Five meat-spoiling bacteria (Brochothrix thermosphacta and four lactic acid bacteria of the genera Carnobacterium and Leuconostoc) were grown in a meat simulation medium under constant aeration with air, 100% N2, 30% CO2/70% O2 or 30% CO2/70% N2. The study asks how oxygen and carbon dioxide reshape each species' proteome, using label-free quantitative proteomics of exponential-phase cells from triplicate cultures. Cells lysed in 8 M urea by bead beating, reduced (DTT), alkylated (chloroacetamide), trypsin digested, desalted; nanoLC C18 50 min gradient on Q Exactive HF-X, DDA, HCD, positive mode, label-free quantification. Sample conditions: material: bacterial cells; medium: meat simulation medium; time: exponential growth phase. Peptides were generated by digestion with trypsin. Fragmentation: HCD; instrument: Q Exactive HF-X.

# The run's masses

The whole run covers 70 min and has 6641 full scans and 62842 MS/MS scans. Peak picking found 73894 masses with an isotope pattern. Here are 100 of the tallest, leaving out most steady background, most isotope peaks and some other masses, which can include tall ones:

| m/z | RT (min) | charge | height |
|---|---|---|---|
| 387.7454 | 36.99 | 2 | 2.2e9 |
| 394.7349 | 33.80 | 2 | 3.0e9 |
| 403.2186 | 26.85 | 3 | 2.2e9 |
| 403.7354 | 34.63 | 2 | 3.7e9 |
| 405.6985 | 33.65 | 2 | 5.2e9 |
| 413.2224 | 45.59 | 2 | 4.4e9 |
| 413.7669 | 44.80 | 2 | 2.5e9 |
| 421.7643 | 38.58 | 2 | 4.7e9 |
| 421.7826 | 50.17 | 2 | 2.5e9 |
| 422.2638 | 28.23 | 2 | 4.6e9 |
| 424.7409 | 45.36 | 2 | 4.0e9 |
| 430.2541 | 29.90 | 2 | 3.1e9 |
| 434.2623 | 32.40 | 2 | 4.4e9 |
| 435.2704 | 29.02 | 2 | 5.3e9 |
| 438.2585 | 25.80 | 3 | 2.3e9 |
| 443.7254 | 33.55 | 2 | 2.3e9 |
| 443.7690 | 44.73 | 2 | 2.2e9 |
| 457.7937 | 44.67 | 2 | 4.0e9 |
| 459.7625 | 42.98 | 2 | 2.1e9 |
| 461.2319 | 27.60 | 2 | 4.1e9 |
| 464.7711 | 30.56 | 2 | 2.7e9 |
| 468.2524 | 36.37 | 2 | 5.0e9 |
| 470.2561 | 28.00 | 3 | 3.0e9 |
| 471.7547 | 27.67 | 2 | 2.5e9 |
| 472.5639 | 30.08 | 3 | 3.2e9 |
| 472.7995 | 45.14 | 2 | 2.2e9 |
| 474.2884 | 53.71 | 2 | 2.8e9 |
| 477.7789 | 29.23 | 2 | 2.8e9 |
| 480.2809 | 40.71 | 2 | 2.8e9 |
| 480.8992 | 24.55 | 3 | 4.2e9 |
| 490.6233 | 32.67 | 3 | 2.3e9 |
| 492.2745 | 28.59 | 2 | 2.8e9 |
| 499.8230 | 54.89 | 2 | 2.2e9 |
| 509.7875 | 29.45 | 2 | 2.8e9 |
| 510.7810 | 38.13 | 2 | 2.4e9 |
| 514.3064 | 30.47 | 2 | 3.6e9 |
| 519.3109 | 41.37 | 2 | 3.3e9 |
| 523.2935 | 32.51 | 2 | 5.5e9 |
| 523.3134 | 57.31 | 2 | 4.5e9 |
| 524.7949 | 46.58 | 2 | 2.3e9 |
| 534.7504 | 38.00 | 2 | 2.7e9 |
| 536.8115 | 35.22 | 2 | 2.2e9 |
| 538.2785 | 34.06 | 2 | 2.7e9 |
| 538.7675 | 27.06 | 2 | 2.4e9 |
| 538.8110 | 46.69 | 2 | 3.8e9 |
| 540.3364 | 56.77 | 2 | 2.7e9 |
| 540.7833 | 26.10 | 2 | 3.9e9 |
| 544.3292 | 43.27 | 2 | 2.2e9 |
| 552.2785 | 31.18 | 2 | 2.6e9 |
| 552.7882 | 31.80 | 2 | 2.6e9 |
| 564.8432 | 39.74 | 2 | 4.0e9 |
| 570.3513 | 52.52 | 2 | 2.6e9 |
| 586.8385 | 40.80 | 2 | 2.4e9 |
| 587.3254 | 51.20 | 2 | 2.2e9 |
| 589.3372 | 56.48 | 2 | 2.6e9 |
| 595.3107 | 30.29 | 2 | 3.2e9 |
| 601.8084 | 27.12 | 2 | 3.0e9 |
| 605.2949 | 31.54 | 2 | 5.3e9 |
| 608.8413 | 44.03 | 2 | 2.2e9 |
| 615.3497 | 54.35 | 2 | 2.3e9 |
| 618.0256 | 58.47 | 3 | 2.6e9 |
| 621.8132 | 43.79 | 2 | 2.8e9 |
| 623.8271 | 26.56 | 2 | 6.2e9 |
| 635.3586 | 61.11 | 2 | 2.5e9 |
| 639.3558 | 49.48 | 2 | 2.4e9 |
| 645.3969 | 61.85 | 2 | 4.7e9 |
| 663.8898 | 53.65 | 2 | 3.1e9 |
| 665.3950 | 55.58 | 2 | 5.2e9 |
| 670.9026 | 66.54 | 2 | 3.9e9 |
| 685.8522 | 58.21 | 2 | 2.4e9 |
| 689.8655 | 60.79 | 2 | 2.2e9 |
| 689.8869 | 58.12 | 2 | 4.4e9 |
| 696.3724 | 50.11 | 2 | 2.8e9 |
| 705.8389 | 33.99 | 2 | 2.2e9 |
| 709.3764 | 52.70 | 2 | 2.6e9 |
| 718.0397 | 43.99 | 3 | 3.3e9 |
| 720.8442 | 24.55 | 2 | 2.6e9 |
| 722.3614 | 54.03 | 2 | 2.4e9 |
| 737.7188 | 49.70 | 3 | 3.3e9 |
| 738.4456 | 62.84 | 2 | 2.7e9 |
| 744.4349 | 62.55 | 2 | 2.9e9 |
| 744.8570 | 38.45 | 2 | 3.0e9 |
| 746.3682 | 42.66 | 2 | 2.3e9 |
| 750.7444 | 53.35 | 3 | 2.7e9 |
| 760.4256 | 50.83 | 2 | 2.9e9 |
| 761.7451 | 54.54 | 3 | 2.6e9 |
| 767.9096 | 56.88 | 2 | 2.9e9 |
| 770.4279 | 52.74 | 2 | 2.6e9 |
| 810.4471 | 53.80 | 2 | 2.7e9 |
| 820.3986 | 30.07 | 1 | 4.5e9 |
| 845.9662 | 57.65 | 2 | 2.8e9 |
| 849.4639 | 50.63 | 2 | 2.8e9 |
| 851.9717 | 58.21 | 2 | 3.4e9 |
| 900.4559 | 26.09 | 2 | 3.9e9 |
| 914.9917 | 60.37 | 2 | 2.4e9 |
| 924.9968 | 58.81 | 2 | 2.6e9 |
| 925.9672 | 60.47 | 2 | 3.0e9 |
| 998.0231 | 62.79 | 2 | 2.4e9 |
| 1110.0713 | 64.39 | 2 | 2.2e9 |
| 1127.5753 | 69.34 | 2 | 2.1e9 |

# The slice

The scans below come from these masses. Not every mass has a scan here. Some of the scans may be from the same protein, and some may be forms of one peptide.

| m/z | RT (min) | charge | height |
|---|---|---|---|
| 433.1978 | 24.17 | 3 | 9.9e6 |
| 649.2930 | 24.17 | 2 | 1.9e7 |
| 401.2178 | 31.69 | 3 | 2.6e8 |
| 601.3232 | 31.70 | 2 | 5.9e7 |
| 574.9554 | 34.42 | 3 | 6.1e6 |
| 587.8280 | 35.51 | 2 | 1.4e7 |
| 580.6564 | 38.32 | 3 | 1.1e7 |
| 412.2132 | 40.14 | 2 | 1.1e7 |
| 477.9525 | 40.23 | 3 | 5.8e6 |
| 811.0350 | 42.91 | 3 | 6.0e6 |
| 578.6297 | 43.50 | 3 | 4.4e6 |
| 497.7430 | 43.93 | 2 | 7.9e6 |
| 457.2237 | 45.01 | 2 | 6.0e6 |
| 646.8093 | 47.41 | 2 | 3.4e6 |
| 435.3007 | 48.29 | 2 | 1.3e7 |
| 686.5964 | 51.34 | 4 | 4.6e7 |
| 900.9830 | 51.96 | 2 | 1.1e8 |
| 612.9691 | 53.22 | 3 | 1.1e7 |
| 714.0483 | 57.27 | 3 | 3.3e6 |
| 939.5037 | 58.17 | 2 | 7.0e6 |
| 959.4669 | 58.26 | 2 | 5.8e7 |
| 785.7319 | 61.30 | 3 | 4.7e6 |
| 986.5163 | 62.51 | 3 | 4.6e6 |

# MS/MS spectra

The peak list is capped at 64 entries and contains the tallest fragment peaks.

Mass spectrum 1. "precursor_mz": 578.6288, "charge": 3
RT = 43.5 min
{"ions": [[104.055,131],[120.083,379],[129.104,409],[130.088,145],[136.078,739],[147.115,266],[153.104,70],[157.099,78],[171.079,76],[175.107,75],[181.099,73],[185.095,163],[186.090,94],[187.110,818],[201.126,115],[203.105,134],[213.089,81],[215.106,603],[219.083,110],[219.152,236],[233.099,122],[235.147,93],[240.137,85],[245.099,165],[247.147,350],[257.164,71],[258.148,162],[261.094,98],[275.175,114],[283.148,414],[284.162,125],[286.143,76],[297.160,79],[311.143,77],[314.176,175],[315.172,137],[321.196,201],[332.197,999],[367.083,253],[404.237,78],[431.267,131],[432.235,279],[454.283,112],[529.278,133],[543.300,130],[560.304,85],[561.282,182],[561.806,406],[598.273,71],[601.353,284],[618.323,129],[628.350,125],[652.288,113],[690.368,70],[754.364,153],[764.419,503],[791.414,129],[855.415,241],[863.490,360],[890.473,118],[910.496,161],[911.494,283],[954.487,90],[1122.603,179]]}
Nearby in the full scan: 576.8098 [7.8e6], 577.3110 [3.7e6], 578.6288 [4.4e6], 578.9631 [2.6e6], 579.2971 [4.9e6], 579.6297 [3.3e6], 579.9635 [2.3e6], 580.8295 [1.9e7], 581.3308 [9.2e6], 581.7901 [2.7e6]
Match: no reliable match

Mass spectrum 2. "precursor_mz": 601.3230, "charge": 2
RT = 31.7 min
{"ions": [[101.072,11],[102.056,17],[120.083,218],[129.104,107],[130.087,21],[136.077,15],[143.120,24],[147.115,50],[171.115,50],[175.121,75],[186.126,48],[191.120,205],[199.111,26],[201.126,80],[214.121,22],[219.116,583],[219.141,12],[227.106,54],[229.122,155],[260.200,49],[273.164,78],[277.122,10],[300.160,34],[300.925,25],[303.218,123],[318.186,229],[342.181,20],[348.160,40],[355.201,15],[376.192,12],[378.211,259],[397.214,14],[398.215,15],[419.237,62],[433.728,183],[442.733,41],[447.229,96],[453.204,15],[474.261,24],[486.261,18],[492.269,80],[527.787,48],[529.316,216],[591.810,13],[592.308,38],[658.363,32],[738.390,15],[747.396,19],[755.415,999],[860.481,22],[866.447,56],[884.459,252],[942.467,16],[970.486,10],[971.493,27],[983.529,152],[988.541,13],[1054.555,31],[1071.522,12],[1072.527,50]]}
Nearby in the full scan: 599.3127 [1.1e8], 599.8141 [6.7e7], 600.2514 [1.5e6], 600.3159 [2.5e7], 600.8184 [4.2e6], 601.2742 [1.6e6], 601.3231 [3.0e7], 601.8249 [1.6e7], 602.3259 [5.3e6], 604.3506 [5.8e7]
Match: FAVEPEPEKR 99%
Source protein: SPJ_0845 family protein (RAK27_05985, A0AAW9JZY5)
Annotated peaks: 175.121 y1 | 303.218 y2 | 529.316 y4 | 658.363 y5 | 755.415 y6 | 378.211 y6++ | 884.459 y7 | 442.733 y7++ | 983.529 y8 | 492.269 y8++ | 527.787 y9++ | 219.116 b2 | 318.186 b3 | 447.229 b4 | 738.390 y6-NH3 | 866.447 y7-H2O | 433.728 y7-H2O++ | 191.120 a2 | 419.237 a4 | 143.120 int AV-CO | 171.115 int AV | 199.111 int EP-CO | 201.126 int VE-CO | 227.106 int EP | 229.122 int VE | 300.160 int AVE | 355.201 int PEK | 397.214 int AVEP | 453.204 int EPEP | 102.056 immonium E | 120.083 immonium F

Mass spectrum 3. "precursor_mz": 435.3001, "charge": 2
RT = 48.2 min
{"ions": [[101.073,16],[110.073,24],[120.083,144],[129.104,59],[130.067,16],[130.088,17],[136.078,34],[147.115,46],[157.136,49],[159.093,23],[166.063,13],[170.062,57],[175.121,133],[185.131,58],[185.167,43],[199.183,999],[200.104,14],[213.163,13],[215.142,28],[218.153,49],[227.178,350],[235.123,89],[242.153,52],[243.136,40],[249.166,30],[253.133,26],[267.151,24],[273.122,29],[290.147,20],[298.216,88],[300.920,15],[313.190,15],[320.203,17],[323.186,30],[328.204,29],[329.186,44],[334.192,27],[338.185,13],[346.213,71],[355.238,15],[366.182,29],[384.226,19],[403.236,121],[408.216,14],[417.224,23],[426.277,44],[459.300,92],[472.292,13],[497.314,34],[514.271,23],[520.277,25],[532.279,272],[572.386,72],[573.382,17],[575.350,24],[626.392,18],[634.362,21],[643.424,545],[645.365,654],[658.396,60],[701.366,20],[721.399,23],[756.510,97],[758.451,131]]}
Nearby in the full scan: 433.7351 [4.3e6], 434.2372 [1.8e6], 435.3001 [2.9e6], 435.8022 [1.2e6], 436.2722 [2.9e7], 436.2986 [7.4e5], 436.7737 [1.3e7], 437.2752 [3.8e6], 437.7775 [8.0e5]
Match: IIALLQAK 99%
Source protein: Magnesium-transporting ATPase, P-type 1 (mgtA, A0AAW9K3E9)
Annotated peaks: 147.115 y1 | 218.153 y2 | 346.213 y3 | 459.300 y4 | 572.386 y5 | 643.424 y6 | 756.510 y7 | 227.178 b2 | 298.216 b3 | 129.104 y1-H2O | 130.088 y1-NH3 | 328.204 y3-H2O | 329.186 y3-NH3 | 626.392 y6-NH3 | 199.183 a2 | 157.136 int IA-CO | 185.131 int IA | 200.104 int QA | 242.153 int LQ | 313.190 int LQA | 355.238 int LLQ | 426.277 int ALLQ | 101.073 immonium Q

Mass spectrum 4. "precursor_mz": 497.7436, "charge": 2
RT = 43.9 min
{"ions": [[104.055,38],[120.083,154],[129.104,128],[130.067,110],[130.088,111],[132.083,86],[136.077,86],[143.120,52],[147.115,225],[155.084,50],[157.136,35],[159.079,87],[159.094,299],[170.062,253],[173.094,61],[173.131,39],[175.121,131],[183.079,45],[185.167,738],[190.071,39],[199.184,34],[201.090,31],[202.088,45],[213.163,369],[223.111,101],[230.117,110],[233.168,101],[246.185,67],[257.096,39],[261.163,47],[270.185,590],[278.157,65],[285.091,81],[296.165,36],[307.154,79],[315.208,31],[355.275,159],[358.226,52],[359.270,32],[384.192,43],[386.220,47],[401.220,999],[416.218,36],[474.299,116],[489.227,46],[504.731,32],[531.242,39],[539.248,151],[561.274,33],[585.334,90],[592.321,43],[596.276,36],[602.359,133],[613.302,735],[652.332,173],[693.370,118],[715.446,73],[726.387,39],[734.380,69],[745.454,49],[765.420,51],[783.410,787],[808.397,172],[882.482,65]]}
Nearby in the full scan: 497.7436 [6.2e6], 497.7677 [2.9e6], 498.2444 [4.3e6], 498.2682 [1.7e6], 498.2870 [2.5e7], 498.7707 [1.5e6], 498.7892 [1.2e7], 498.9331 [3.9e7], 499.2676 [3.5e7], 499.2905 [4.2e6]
Match: WDTSNLMK 90%
Source protein: Magnesium-transporting ATPase, P-type 1 (mgtA, A0AAW9K3E9)
Annotated peaks: 147.115 y1 | 278.157 y2 | 592.321 y5 | 693.370 y6 | 808.397 y7 | 129.104 y1-H2O | 130.088 y1-NH3 | 489.227 precursor-NH3++ | 104.055 immonium M | 159.094 immonium W
Further peaks fit a co-eluting peptide: LVGLPDPER (2+, m/z 498.29): 175.121 y1 | 213.163 b2 | 270.185 b3 | 401.220 y3 | 613.302 y5 | 726.387 y6 | 783.410 y7 | 882.482 y8

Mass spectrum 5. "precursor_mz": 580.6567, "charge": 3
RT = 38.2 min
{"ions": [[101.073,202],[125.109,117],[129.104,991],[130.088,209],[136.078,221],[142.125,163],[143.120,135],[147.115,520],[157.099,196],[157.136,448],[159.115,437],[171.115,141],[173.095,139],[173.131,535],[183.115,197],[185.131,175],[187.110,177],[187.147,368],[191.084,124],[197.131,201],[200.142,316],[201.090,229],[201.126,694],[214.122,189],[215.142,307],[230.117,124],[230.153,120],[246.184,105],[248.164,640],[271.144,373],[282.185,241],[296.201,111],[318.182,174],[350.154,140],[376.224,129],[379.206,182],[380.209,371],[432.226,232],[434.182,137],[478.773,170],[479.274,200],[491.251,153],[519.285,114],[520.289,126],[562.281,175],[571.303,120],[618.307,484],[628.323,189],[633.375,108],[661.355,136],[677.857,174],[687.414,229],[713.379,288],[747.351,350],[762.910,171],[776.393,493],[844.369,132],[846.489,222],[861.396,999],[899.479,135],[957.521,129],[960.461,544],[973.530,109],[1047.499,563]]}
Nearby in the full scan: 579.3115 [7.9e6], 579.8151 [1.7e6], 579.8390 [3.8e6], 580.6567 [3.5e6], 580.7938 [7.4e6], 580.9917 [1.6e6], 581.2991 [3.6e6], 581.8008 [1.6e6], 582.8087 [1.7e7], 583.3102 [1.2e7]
Match: LTVAVNNQGHQVMVTK as its M+1 isotope 99%
Source protein: Magnesium-transporting ATPase, P-type 1 (mgtA, A0AAW9K3E9)
Annotated peaks: 147.115 y1 | 248.164 y2 | 571.303 y10++ | 628.323 y11++ | 677.857 y12++ | 713.379 y13++ | 762.910 y14++ | 215.142 b2 | 129.104 y1-H2O | 130.088 y1-NH3 | 230.153 y2-H2O | 197.131 b2-H2O | 296.201 b3-H2O | 187.147 a2 | 101.073 immonium Q

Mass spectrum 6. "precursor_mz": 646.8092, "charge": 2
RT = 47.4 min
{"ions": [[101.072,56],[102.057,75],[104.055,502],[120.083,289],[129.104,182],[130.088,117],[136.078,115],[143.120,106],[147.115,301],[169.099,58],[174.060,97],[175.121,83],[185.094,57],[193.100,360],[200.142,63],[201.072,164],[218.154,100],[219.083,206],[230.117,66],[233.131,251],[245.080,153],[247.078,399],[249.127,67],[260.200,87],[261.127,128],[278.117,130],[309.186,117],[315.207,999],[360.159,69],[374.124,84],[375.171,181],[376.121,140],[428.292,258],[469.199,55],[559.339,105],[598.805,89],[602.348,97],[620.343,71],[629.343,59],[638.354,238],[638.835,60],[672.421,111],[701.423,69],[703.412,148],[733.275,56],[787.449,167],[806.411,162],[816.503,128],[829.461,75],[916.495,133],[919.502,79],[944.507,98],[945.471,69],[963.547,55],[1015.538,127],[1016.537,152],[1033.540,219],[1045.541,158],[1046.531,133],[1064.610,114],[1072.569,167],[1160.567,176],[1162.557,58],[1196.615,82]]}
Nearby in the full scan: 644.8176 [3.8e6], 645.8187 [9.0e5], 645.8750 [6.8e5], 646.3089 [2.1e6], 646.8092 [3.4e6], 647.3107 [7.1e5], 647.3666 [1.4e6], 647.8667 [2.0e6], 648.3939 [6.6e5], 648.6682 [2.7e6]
Match: MDEEDLMLPAK as its M+1 isotope 99%
Source protein: Magnesium-transporting ATPase, P-type 1 (mgtA, A0AAW9K3E9)
Annotated peaks: 147.115 y1 | 218.154 y2 | 315.207 y3 | 428.292 y4 | 559.339 y5 | 672.421 y6 | 787.449 y7 | 916.495 y8 | 1045.541 y9 | 1160.567 y10 | 247.078 b2 | 376.121 b3 | 733.275 b6 | 129.104 y1-H2O | 130.088 y1-NH3 | 200.142 y2-H2O | 219.083 a2 | 374.124 int DEE | 102.057 immonium E | 104.055 immonium M

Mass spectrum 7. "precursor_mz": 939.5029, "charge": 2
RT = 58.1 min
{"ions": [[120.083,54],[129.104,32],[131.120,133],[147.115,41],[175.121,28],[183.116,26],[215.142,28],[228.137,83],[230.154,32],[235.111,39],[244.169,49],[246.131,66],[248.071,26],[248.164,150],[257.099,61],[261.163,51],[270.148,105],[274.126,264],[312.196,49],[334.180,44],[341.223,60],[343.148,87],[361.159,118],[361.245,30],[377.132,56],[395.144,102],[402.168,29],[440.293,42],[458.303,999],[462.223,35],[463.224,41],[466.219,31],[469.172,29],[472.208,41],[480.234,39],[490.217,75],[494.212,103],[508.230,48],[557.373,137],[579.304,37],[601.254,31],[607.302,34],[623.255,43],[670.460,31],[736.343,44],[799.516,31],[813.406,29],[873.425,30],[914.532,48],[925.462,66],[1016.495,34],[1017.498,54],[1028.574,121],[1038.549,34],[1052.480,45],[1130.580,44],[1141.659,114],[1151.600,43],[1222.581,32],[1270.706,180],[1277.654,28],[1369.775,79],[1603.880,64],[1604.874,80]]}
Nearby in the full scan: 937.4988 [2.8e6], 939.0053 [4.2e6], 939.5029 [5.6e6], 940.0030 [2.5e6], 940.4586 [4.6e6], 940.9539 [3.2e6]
Match: IC(cam)SFVELNDEIVPLTK as its M+1 isotope 99%
Source protein: Magnesium-transporting ATPase, P-type 1 (mgtA, A0AAW9K3E9)
Annotated peaks: 147.115 y1 | 248.164 y2 | 458.303 y4 | 557.373 y5 | 670.460 y6 | 914.532 y8 | 1028.574 y9 | 1141.659 y10 | 1270.706 y11 | 1369.775 y12 | 1603.880 y14 | 274.126 b2 | 361.159 b3 | 508.230 b4 | 607.302 b5 | 736.343 b6 | 129.104 y1-H2O | 230.154 y2-H2O | 440.293 y4-H2O | 343.148 b3-H2O | 490.217 b4-H2O | 246.131 a2 | 480.234 a4 | 579.304 a5 | 215.142 int LT | 228.137 int LN | 235.111 int SF | 248.071 int C(cam)S | 312.196 int PLT | 334.180 int SFV | 377.132 int C(cam)SF-H2O | 395.144 int C(cam)SF | 463.224 int SFVE | 472.208 int ELND | 494.212 int C(cam)SFV | 120.083 immonium F | 1604.874 y14 isotope

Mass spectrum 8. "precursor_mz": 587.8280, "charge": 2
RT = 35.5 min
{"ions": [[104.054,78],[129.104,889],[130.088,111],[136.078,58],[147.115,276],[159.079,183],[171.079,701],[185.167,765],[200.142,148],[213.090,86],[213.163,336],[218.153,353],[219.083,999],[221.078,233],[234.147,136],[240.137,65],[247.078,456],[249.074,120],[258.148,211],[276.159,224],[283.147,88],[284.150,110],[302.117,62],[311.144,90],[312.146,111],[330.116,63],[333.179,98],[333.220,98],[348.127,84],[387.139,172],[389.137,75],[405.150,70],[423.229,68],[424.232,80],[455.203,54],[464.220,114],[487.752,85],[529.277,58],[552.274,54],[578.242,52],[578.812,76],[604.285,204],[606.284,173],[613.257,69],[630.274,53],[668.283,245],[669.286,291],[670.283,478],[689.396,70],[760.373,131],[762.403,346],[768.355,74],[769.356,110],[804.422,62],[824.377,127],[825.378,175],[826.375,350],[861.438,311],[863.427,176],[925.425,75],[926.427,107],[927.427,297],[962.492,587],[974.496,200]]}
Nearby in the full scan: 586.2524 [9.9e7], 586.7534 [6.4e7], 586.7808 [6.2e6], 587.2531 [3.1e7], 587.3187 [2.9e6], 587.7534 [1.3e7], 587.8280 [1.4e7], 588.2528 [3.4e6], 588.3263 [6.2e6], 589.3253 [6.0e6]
Match: VLTGDNEIVSK 99%
Source protein: Magnesium-transporting ATPase, P-type 1 (mgtA, A0AAW9K3E9)
Annotated peaks: 147.115 y1 | 234.147 y2 | 333.220 y3 | 689.396 y6 | 804.422 y7 | 861.438 y8 | 962.492 y9 | 213.163 b2 | 129.104 y1-H2O | 130.088 y1-NH3 | 185.167 a2

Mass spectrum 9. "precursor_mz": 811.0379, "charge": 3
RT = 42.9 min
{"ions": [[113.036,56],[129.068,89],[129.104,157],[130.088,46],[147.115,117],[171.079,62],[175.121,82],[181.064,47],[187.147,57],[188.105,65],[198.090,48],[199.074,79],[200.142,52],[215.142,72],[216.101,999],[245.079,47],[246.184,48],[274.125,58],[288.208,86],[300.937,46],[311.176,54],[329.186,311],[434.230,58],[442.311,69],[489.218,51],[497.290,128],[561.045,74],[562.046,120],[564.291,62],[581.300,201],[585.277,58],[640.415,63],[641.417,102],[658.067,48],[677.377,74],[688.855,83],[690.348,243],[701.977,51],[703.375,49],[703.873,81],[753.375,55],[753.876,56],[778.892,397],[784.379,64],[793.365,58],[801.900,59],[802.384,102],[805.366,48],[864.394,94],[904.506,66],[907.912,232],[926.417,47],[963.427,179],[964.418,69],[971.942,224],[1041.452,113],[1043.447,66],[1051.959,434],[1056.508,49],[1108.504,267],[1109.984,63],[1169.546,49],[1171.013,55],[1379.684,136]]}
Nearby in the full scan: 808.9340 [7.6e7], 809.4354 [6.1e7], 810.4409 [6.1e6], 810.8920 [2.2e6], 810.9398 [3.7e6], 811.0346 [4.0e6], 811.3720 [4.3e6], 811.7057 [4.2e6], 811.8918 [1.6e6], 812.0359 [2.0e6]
Match: unknown

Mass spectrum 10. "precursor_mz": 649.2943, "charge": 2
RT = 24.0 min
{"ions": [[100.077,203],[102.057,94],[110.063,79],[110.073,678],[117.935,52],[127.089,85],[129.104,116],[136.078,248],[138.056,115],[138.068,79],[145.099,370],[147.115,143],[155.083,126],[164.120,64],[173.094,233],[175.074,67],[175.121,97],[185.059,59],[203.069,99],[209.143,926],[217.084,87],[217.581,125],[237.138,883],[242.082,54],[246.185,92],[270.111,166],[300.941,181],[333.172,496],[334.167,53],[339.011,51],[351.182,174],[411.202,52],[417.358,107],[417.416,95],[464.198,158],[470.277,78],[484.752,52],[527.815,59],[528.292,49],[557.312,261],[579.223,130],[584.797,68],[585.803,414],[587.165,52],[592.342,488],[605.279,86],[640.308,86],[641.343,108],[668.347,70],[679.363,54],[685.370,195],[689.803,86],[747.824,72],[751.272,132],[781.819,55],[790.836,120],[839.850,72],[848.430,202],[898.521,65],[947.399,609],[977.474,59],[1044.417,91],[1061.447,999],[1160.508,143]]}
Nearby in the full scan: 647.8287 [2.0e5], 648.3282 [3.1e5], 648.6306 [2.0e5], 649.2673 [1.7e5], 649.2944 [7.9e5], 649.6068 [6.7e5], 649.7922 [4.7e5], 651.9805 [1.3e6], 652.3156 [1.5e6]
Match: HVNPVGDDC(cam)ER 99%
Source protein: Magnesium-transporting ATPase, P-type 1 (mgtA, A0AAW9K3E9)
Annotated peaks: 175.121 y1 | 464.198 y3 | 579.223 y4 | 751.272 y6 | 947.399 y8 | 1061.447 y9 | 1160.508 y10 | 237.138 b2 | 351.182 b3 | 1044.417 y9-NH3 | 333.172 b3-H2O | 209.143 a2 | 102.057 immonium E | 110.073 immonium H

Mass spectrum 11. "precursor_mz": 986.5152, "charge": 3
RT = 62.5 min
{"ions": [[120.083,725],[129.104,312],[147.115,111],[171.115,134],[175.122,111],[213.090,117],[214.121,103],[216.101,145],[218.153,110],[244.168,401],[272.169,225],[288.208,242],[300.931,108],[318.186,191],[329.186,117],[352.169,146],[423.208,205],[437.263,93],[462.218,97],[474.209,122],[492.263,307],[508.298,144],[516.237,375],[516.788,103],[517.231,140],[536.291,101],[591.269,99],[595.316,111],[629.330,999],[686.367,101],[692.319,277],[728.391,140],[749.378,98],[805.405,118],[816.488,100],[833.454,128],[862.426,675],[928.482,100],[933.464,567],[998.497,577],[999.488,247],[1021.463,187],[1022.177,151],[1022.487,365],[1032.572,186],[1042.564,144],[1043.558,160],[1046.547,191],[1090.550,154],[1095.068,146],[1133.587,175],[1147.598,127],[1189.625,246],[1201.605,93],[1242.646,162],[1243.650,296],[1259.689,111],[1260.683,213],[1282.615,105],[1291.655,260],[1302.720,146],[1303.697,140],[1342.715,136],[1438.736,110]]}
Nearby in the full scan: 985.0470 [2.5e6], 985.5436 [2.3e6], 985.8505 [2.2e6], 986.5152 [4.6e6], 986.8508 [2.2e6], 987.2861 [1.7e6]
Match: KLGYLQEEEVLSQFGTSLAGLTEDEAK as its M+2 isotope 98%
Source protein: Magnesium-transporting ATPase, P-type 1 (mgtA, A0AAW9K3E9)
Annotated peaks: 147.115 y1 | 218.153 y2 | 591.269 y5 | 692.319 y6 | 805.405 y7 | 862.426 y8 | 933.464 y9 | 1046.547 y10 | 1133.587 y11 | 1291.655 y13 | 1438.736 y14 | 1090.550 b9 | 1189.625 b10 | 595.316 b10++ | 1302.720 b11 | 129.104 y1-H2O | 329.186 y3-H2O | 686.367 b12-H2O++ | 120.083 immonium F

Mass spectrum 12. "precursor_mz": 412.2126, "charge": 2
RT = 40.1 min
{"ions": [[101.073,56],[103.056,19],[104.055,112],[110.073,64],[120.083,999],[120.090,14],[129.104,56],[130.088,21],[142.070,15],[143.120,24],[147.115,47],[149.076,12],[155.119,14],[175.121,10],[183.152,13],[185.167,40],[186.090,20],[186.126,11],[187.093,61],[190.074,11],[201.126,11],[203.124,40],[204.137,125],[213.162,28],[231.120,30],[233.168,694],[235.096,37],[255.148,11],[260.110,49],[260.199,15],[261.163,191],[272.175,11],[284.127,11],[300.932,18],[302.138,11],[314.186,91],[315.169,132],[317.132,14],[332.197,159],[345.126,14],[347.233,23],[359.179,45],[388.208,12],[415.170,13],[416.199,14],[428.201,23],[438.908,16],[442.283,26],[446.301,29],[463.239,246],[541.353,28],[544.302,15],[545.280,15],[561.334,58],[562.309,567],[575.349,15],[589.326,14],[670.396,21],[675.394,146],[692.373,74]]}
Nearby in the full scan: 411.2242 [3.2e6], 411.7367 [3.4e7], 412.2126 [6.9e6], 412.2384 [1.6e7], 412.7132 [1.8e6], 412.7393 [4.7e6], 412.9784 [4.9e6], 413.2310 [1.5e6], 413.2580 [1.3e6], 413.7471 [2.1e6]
Match: MMDVSIK 90%
Source protein: Magnesium-transporting ATPase, P-type 1 (mgtA, A0AAW9K3E9)
Annotated peaks: 147.115 y1 | 260.199 y2 | 347.233 y3 | 446.301 y4 | 561.334 y5 | 692.373 y6 | 129.104 y1-H2O | 130.088 y1-NH3 | 544.302 y5-NH3 | 235.096 a2 | 104.055 immonium M

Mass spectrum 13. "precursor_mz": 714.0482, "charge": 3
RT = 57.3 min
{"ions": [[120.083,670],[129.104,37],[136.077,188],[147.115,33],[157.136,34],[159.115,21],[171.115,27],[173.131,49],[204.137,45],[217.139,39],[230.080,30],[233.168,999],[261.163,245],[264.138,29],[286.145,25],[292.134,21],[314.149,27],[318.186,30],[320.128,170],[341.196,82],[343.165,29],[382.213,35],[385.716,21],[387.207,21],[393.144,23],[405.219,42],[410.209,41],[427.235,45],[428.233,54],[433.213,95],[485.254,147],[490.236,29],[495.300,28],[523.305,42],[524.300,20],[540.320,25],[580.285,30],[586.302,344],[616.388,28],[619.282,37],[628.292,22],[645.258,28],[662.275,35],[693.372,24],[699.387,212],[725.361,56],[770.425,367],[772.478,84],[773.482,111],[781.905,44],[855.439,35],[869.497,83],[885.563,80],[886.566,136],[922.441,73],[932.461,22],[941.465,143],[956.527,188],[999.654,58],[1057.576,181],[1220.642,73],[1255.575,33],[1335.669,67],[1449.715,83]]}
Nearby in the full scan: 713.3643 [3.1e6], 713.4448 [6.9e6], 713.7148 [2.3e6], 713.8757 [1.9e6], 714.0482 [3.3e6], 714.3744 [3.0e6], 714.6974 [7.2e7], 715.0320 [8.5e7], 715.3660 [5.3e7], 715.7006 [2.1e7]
Match: unknown

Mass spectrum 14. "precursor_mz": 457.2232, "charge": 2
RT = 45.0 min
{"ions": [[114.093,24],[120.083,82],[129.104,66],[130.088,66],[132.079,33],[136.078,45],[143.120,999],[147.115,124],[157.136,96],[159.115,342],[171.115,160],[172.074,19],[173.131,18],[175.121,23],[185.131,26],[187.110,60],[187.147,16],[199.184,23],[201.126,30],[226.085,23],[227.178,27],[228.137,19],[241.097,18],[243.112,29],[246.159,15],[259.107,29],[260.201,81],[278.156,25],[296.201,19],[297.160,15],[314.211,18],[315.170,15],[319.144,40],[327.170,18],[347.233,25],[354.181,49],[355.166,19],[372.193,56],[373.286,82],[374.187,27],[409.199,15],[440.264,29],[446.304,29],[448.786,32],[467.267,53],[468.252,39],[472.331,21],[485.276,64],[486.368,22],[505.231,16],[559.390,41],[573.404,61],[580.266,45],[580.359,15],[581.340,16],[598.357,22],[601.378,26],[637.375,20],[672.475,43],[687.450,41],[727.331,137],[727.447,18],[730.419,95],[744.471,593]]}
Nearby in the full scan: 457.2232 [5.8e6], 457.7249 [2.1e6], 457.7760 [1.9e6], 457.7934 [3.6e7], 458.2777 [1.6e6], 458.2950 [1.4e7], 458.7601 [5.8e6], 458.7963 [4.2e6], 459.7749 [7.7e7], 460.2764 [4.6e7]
Match: SVFGNMMK 99%
Source protein: Magnesium-transporting ATPase, P-type 1 (mgtA, A0AAW9K3E9)
Annotated peaks: 147.115 y1 | 278.156 y2 | 409.199 y3 | 580.266 y5 | 727.331 y6 | 187.110 b2 | 129.104 y1-H2O | 130.088 y1-NH3 | 505.231 y4-H2O | 159.115 a2 | 319.144 int FGN | 120.083 immonium F

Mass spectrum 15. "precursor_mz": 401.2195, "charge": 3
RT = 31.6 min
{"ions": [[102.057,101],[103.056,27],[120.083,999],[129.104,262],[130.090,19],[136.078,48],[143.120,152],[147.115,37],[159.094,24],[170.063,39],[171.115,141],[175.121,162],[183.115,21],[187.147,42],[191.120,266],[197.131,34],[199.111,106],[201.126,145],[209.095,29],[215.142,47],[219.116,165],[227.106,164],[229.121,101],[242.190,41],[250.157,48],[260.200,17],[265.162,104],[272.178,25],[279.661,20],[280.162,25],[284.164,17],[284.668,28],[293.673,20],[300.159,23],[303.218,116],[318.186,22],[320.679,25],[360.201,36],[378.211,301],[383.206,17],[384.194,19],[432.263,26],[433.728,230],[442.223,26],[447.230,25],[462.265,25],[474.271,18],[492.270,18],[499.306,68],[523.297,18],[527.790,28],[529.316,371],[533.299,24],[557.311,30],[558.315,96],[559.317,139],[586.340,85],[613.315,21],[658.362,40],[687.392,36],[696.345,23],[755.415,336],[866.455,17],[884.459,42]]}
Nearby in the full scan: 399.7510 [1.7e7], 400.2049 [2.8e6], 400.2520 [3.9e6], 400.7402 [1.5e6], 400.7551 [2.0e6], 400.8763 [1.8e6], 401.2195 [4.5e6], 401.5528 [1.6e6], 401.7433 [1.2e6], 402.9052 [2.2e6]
The same neutral mass as scan 2, in a different charge state and at about the same time. Shared peaks include that scan's y2, y4, y5, y6, y6++, y7, y8++ and y9++.
Match: FAVEPEPEKR 99%
Source protein: SPJ_0845 family protein (RAK27_05985, A0AAW9JZY5)
Annotated peaks: 175.121 y1 | 303.218 y2 | 432.263 y3 | 529.316 y4 | 265.162 y4++ | 658.362 y5 | 755.415 y6 | 378.211 y6++ | 884.459 y7 | 492.270 y8++ | 527.790 y9++ | 219.116 b2 | 318.186 b3 | 447.230 b4 | 320.679 y5-H2O++ | 866.455 y7-H2O | 433.728 y7-H2O++ | 191.120 a2 | 143.120 int AV-CO | 171.115 int AV | 199.111 int EP-CO | 201.126 int VE-CO | 209.095 int EP-H2O | 227.106 int EP | 229.121 int VE | 300.159 int AVE | 102.057 immonium E | 120.083 immonium F

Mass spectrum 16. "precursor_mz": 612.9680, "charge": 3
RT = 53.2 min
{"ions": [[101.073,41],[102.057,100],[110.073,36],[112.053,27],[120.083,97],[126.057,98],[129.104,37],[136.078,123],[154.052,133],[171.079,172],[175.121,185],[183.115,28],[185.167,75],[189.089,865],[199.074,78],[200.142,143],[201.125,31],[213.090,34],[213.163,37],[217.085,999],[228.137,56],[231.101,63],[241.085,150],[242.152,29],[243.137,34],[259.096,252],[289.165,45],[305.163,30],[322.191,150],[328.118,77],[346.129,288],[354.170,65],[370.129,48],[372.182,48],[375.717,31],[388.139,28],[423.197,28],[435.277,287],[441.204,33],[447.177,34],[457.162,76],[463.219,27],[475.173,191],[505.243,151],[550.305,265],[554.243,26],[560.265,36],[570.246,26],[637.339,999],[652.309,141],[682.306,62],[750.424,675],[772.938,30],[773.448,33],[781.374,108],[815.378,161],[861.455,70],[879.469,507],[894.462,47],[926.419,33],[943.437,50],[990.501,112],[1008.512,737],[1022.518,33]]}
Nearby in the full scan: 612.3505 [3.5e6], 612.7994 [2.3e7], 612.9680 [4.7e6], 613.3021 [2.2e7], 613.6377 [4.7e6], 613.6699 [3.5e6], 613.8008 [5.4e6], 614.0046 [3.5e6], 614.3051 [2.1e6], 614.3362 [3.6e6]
Match: NLMDHAVIQYFSENR 99%
Source protein: Magnesium-transporting ATPase, P-type 1 (mgtA, A0AAW9K3E9)
Annotated peaks: 175.121 y1 | 289.165 y2 | 505.243 y4 | 652.309 y5 | 815.378 y6 | 943.437 y7 | 228.137 b2 | 682.306 b6 | 781.374 b7 | 894.462 b8 | 1022.518 b9 | 926.419 y7-NH3 | 463.219 y7-H2O++ | 200.142 a2 | 101.073 immonium Q | 102.057 immonium E | 110.073 immonium H | 120.083 immonium F | 136.078 immonium Y

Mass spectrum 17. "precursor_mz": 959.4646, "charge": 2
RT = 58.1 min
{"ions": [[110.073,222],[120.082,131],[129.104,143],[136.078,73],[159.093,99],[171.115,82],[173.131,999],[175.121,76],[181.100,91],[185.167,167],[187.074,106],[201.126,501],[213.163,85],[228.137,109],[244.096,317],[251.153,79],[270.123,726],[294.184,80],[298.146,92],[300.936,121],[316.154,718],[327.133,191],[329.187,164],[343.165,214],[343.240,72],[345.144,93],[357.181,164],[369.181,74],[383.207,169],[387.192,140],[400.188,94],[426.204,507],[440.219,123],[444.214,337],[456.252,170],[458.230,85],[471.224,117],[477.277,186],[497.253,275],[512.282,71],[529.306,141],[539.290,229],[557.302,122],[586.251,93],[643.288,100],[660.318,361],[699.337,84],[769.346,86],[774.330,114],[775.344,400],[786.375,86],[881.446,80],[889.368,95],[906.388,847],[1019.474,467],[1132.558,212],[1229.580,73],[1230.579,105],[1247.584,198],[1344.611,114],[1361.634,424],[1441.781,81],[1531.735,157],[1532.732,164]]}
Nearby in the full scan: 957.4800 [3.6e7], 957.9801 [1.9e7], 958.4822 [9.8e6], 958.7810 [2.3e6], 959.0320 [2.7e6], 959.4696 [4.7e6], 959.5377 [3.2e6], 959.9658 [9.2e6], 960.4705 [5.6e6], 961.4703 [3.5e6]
Match: TVDAGINDLIMDYNLHN 99%
Source protein: DUF2969 domain-containing protein (RAK27_00490, A0AAW9JRD9)
Annotated peaks: 270.123 y2 | 383.207 y3 | 497.253 y4 | 660.318 y5 | 775.344 y6 | 906.388 y7 | 1019.474 y8 | 1132.558 y9 | 1247.584 y10 | 1361.634 y11 | 1531.735 y13 | 201.126 b2 | 316.154 b3 | 387.192 b4 | 444.214 b5 | 557.302 b6 | 786.375 b8 | 643.288 y5-NH3 | 889.368 y7-NH3 | 1229.580 y10-H2O | 1344.611 y11-NH3 | 298.146 b3-H2O | 369.181 b4-H2O | 426.204 b5-H2O | 539.290 b6-H2O | 769.346 b8-NH3 | 881.446 b9-H2O | 173.131 a2 | 529.306 a6 | 171.115 int GI | 187.074 int DA | 228.137 int IN | 244.096 int DAG | 251.153 int LH | 343.165 int IND | 357.181 int DAGI | 400.188 int GIND | 456.252 int INDL | 110.073 immonium H | 136.078 immonium Y | 1230.579 y10-H2O isotope | 1532.732 y13 isotope

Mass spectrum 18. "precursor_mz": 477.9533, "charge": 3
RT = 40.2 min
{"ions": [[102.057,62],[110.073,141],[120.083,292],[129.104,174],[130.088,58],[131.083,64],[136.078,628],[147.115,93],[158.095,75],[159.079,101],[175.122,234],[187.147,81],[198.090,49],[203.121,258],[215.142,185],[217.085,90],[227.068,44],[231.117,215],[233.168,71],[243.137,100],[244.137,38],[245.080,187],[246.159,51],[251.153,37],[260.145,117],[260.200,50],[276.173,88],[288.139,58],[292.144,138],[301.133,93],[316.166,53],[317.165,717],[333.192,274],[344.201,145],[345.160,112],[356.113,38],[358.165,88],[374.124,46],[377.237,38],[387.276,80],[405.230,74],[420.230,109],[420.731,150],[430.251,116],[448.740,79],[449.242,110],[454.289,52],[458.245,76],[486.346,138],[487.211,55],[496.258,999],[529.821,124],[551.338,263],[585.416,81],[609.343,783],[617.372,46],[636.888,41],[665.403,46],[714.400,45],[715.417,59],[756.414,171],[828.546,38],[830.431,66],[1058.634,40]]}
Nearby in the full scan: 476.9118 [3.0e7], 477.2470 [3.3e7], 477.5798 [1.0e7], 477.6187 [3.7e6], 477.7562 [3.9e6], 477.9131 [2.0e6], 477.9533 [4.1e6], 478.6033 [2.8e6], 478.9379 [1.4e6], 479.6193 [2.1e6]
Match: TGTITEDKVVLVR as its M+1 isotope 90%
Source protein: Magnesium-transporting ATPase, P-type 1 (mgtA, A0AAW9K3E9)
Annotated peaks: 175.122 y1 | 387.276 y3 | 486.346 y4 | 585.416 y5 | 828.546 y7 | 1058.634 y9 | 529.821 y9++ | 636.888 y11++ | 665.403 y12++ | 159.079 b2 | 158.095 y1-NH3 | 131.083 a2 | 102.057 immonium E

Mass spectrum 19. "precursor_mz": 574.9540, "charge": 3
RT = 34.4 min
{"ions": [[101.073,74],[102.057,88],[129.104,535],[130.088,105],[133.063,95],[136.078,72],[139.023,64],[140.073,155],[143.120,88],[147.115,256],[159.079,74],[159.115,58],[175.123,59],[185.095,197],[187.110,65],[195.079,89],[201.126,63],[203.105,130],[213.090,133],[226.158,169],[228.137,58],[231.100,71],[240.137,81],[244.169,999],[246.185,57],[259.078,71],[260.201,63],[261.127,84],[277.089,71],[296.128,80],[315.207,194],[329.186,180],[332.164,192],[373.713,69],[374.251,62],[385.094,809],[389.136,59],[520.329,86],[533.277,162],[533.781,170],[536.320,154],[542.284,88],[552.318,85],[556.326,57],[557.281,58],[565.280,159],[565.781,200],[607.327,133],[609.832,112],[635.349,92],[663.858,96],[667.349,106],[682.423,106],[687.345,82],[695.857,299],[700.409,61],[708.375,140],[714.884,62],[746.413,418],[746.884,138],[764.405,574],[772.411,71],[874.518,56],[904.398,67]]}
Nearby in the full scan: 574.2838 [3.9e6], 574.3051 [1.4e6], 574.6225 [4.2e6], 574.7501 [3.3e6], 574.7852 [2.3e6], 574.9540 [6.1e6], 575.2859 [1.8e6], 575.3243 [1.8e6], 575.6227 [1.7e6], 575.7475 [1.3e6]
Match: no peptide assigned

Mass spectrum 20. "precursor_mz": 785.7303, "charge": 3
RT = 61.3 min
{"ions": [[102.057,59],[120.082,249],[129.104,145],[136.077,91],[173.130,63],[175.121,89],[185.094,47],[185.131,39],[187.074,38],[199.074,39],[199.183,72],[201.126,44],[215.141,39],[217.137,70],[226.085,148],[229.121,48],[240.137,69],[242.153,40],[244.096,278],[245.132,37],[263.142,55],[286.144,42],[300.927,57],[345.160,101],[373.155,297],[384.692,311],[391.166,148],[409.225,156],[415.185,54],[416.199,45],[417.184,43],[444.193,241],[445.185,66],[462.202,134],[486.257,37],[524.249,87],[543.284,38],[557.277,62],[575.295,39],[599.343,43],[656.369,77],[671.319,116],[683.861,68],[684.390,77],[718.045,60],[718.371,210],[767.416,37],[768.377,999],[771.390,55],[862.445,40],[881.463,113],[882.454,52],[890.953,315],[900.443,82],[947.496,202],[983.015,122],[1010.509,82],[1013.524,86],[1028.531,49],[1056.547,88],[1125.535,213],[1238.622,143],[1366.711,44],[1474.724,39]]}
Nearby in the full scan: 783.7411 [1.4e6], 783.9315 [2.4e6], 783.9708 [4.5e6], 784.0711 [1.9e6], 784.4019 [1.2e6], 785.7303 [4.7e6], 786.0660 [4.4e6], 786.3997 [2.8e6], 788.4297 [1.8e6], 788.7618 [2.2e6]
Match: ENFAIGEVEKIDEIPFDFSR 99%
Source protein: Magnesium-transporting ATPase, P-type 1 (mgtA, A0AAW9K3E9)
Annotated peaks: 175.121 y1 | 409.225 y3 | 524.249 y4 | 671.319 y5 | 768.377 y6 | 384.692 y6++ | 881.463 y7 | 1010.509 y8 | 1125.535 y9 | 1238.622 y10 | 1366.711 y11 | 683.861 y11++ | 862.445 y14++ | 890.953 y15++ | 947.496 y16++ | 983.015 y17++ | 1056.547 y18++ | 244.096 b2 | 391.166 b3 | 462.202 b4 | 575.295 b5 | 1474.724 b13 | 226.085 b2-H2O | 373.155 b3-H2O | 444.193 b4-H2O | 557.277 b5-H2O | 102.057 a1 | 185.131 int AI | 187.074 int GE | 201.126 int EV-CO | 217.137 int PF-CO | 229.121 int EV | 242.153 int AIG | 245.132 int PF | 286.144 int GEV | 415.185 int GEVE | 120.082 immonium F

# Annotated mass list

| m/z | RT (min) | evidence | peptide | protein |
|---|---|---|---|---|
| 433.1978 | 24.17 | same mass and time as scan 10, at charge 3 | HVNPVGDDC(cam)ER | mgtA |
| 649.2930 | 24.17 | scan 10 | HVNPVGDDC(cam)ER | mgtA |
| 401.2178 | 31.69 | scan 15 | FAVEPEPEKR | SPJ_0845 family protein (A0AAW9JZY5) |
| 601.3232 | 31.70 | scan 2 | FAVEPEPEKR | SPJ_0845 family protein (A0AAW9JZY5) |
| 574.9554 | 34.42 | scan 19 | unlabelled | - |
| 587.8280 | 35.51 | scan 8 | VLTGDNEIVSK | mgtA |
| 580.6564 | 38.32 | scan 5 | LTVAVNNQGHQVMVTK as its M+1 isotope | mgtA |
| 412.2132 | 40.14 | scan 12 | MMDVSIK | mgtA |
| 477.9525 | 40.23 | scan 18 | TGTITEDKVVLVR as its M+1 isotope | mgtA |
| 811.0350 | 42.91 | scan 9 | unlabelled | - |
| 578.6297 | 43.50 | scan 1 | unlabelled | - |
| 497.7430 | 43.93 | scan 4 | WDTSNLMK | mgtA |
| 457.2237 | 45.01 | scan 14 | SVFGNMMK | mgtA |
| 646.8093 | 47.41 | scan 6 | MDEEDLMLPAK as its M+1 isotope | mgtA |
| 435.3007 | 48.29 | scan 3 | IIALLQAK | mgtA |
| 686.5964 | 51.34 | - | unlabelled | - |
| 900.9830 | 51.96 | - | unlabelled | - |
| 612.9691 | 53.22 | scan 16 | NLMDHAVIQYFSENR | mgtA |
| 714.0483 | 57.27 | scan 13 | unlabelled | - |
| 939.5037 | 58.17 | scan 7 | IC(cam)SFVELNDEIVPLTK as its M+1 isotope | mgtA |
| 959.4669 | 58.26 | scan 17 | TVDAGINDLIMDYNLHN | DUF2969 domain-containing protein (A0AAW9JRD9) |
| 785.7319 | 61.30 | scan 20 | ENFAIGEVEKIDEIPFDFSR | mgtA |
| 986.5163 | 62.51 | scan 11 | KLGYLQEEEVLSQFGTSLAGLTEDEAK as its M+2 isotope | mgtA |

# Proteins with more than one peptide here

- Scans 3, 4, 5, 6, 7, 8, 10, 11, 12, 14, 16, 18 and 20: 13 peptides of Magnesium-transporting ATPase, P-type 1 (mgtA, A0AAW9K3E9). These scans cover residues 22-48, 349-372, 389-423, 426-441, 450-465, 471-477, 540-550, 598-605, 663-670 and 722-740 of its 872 residues.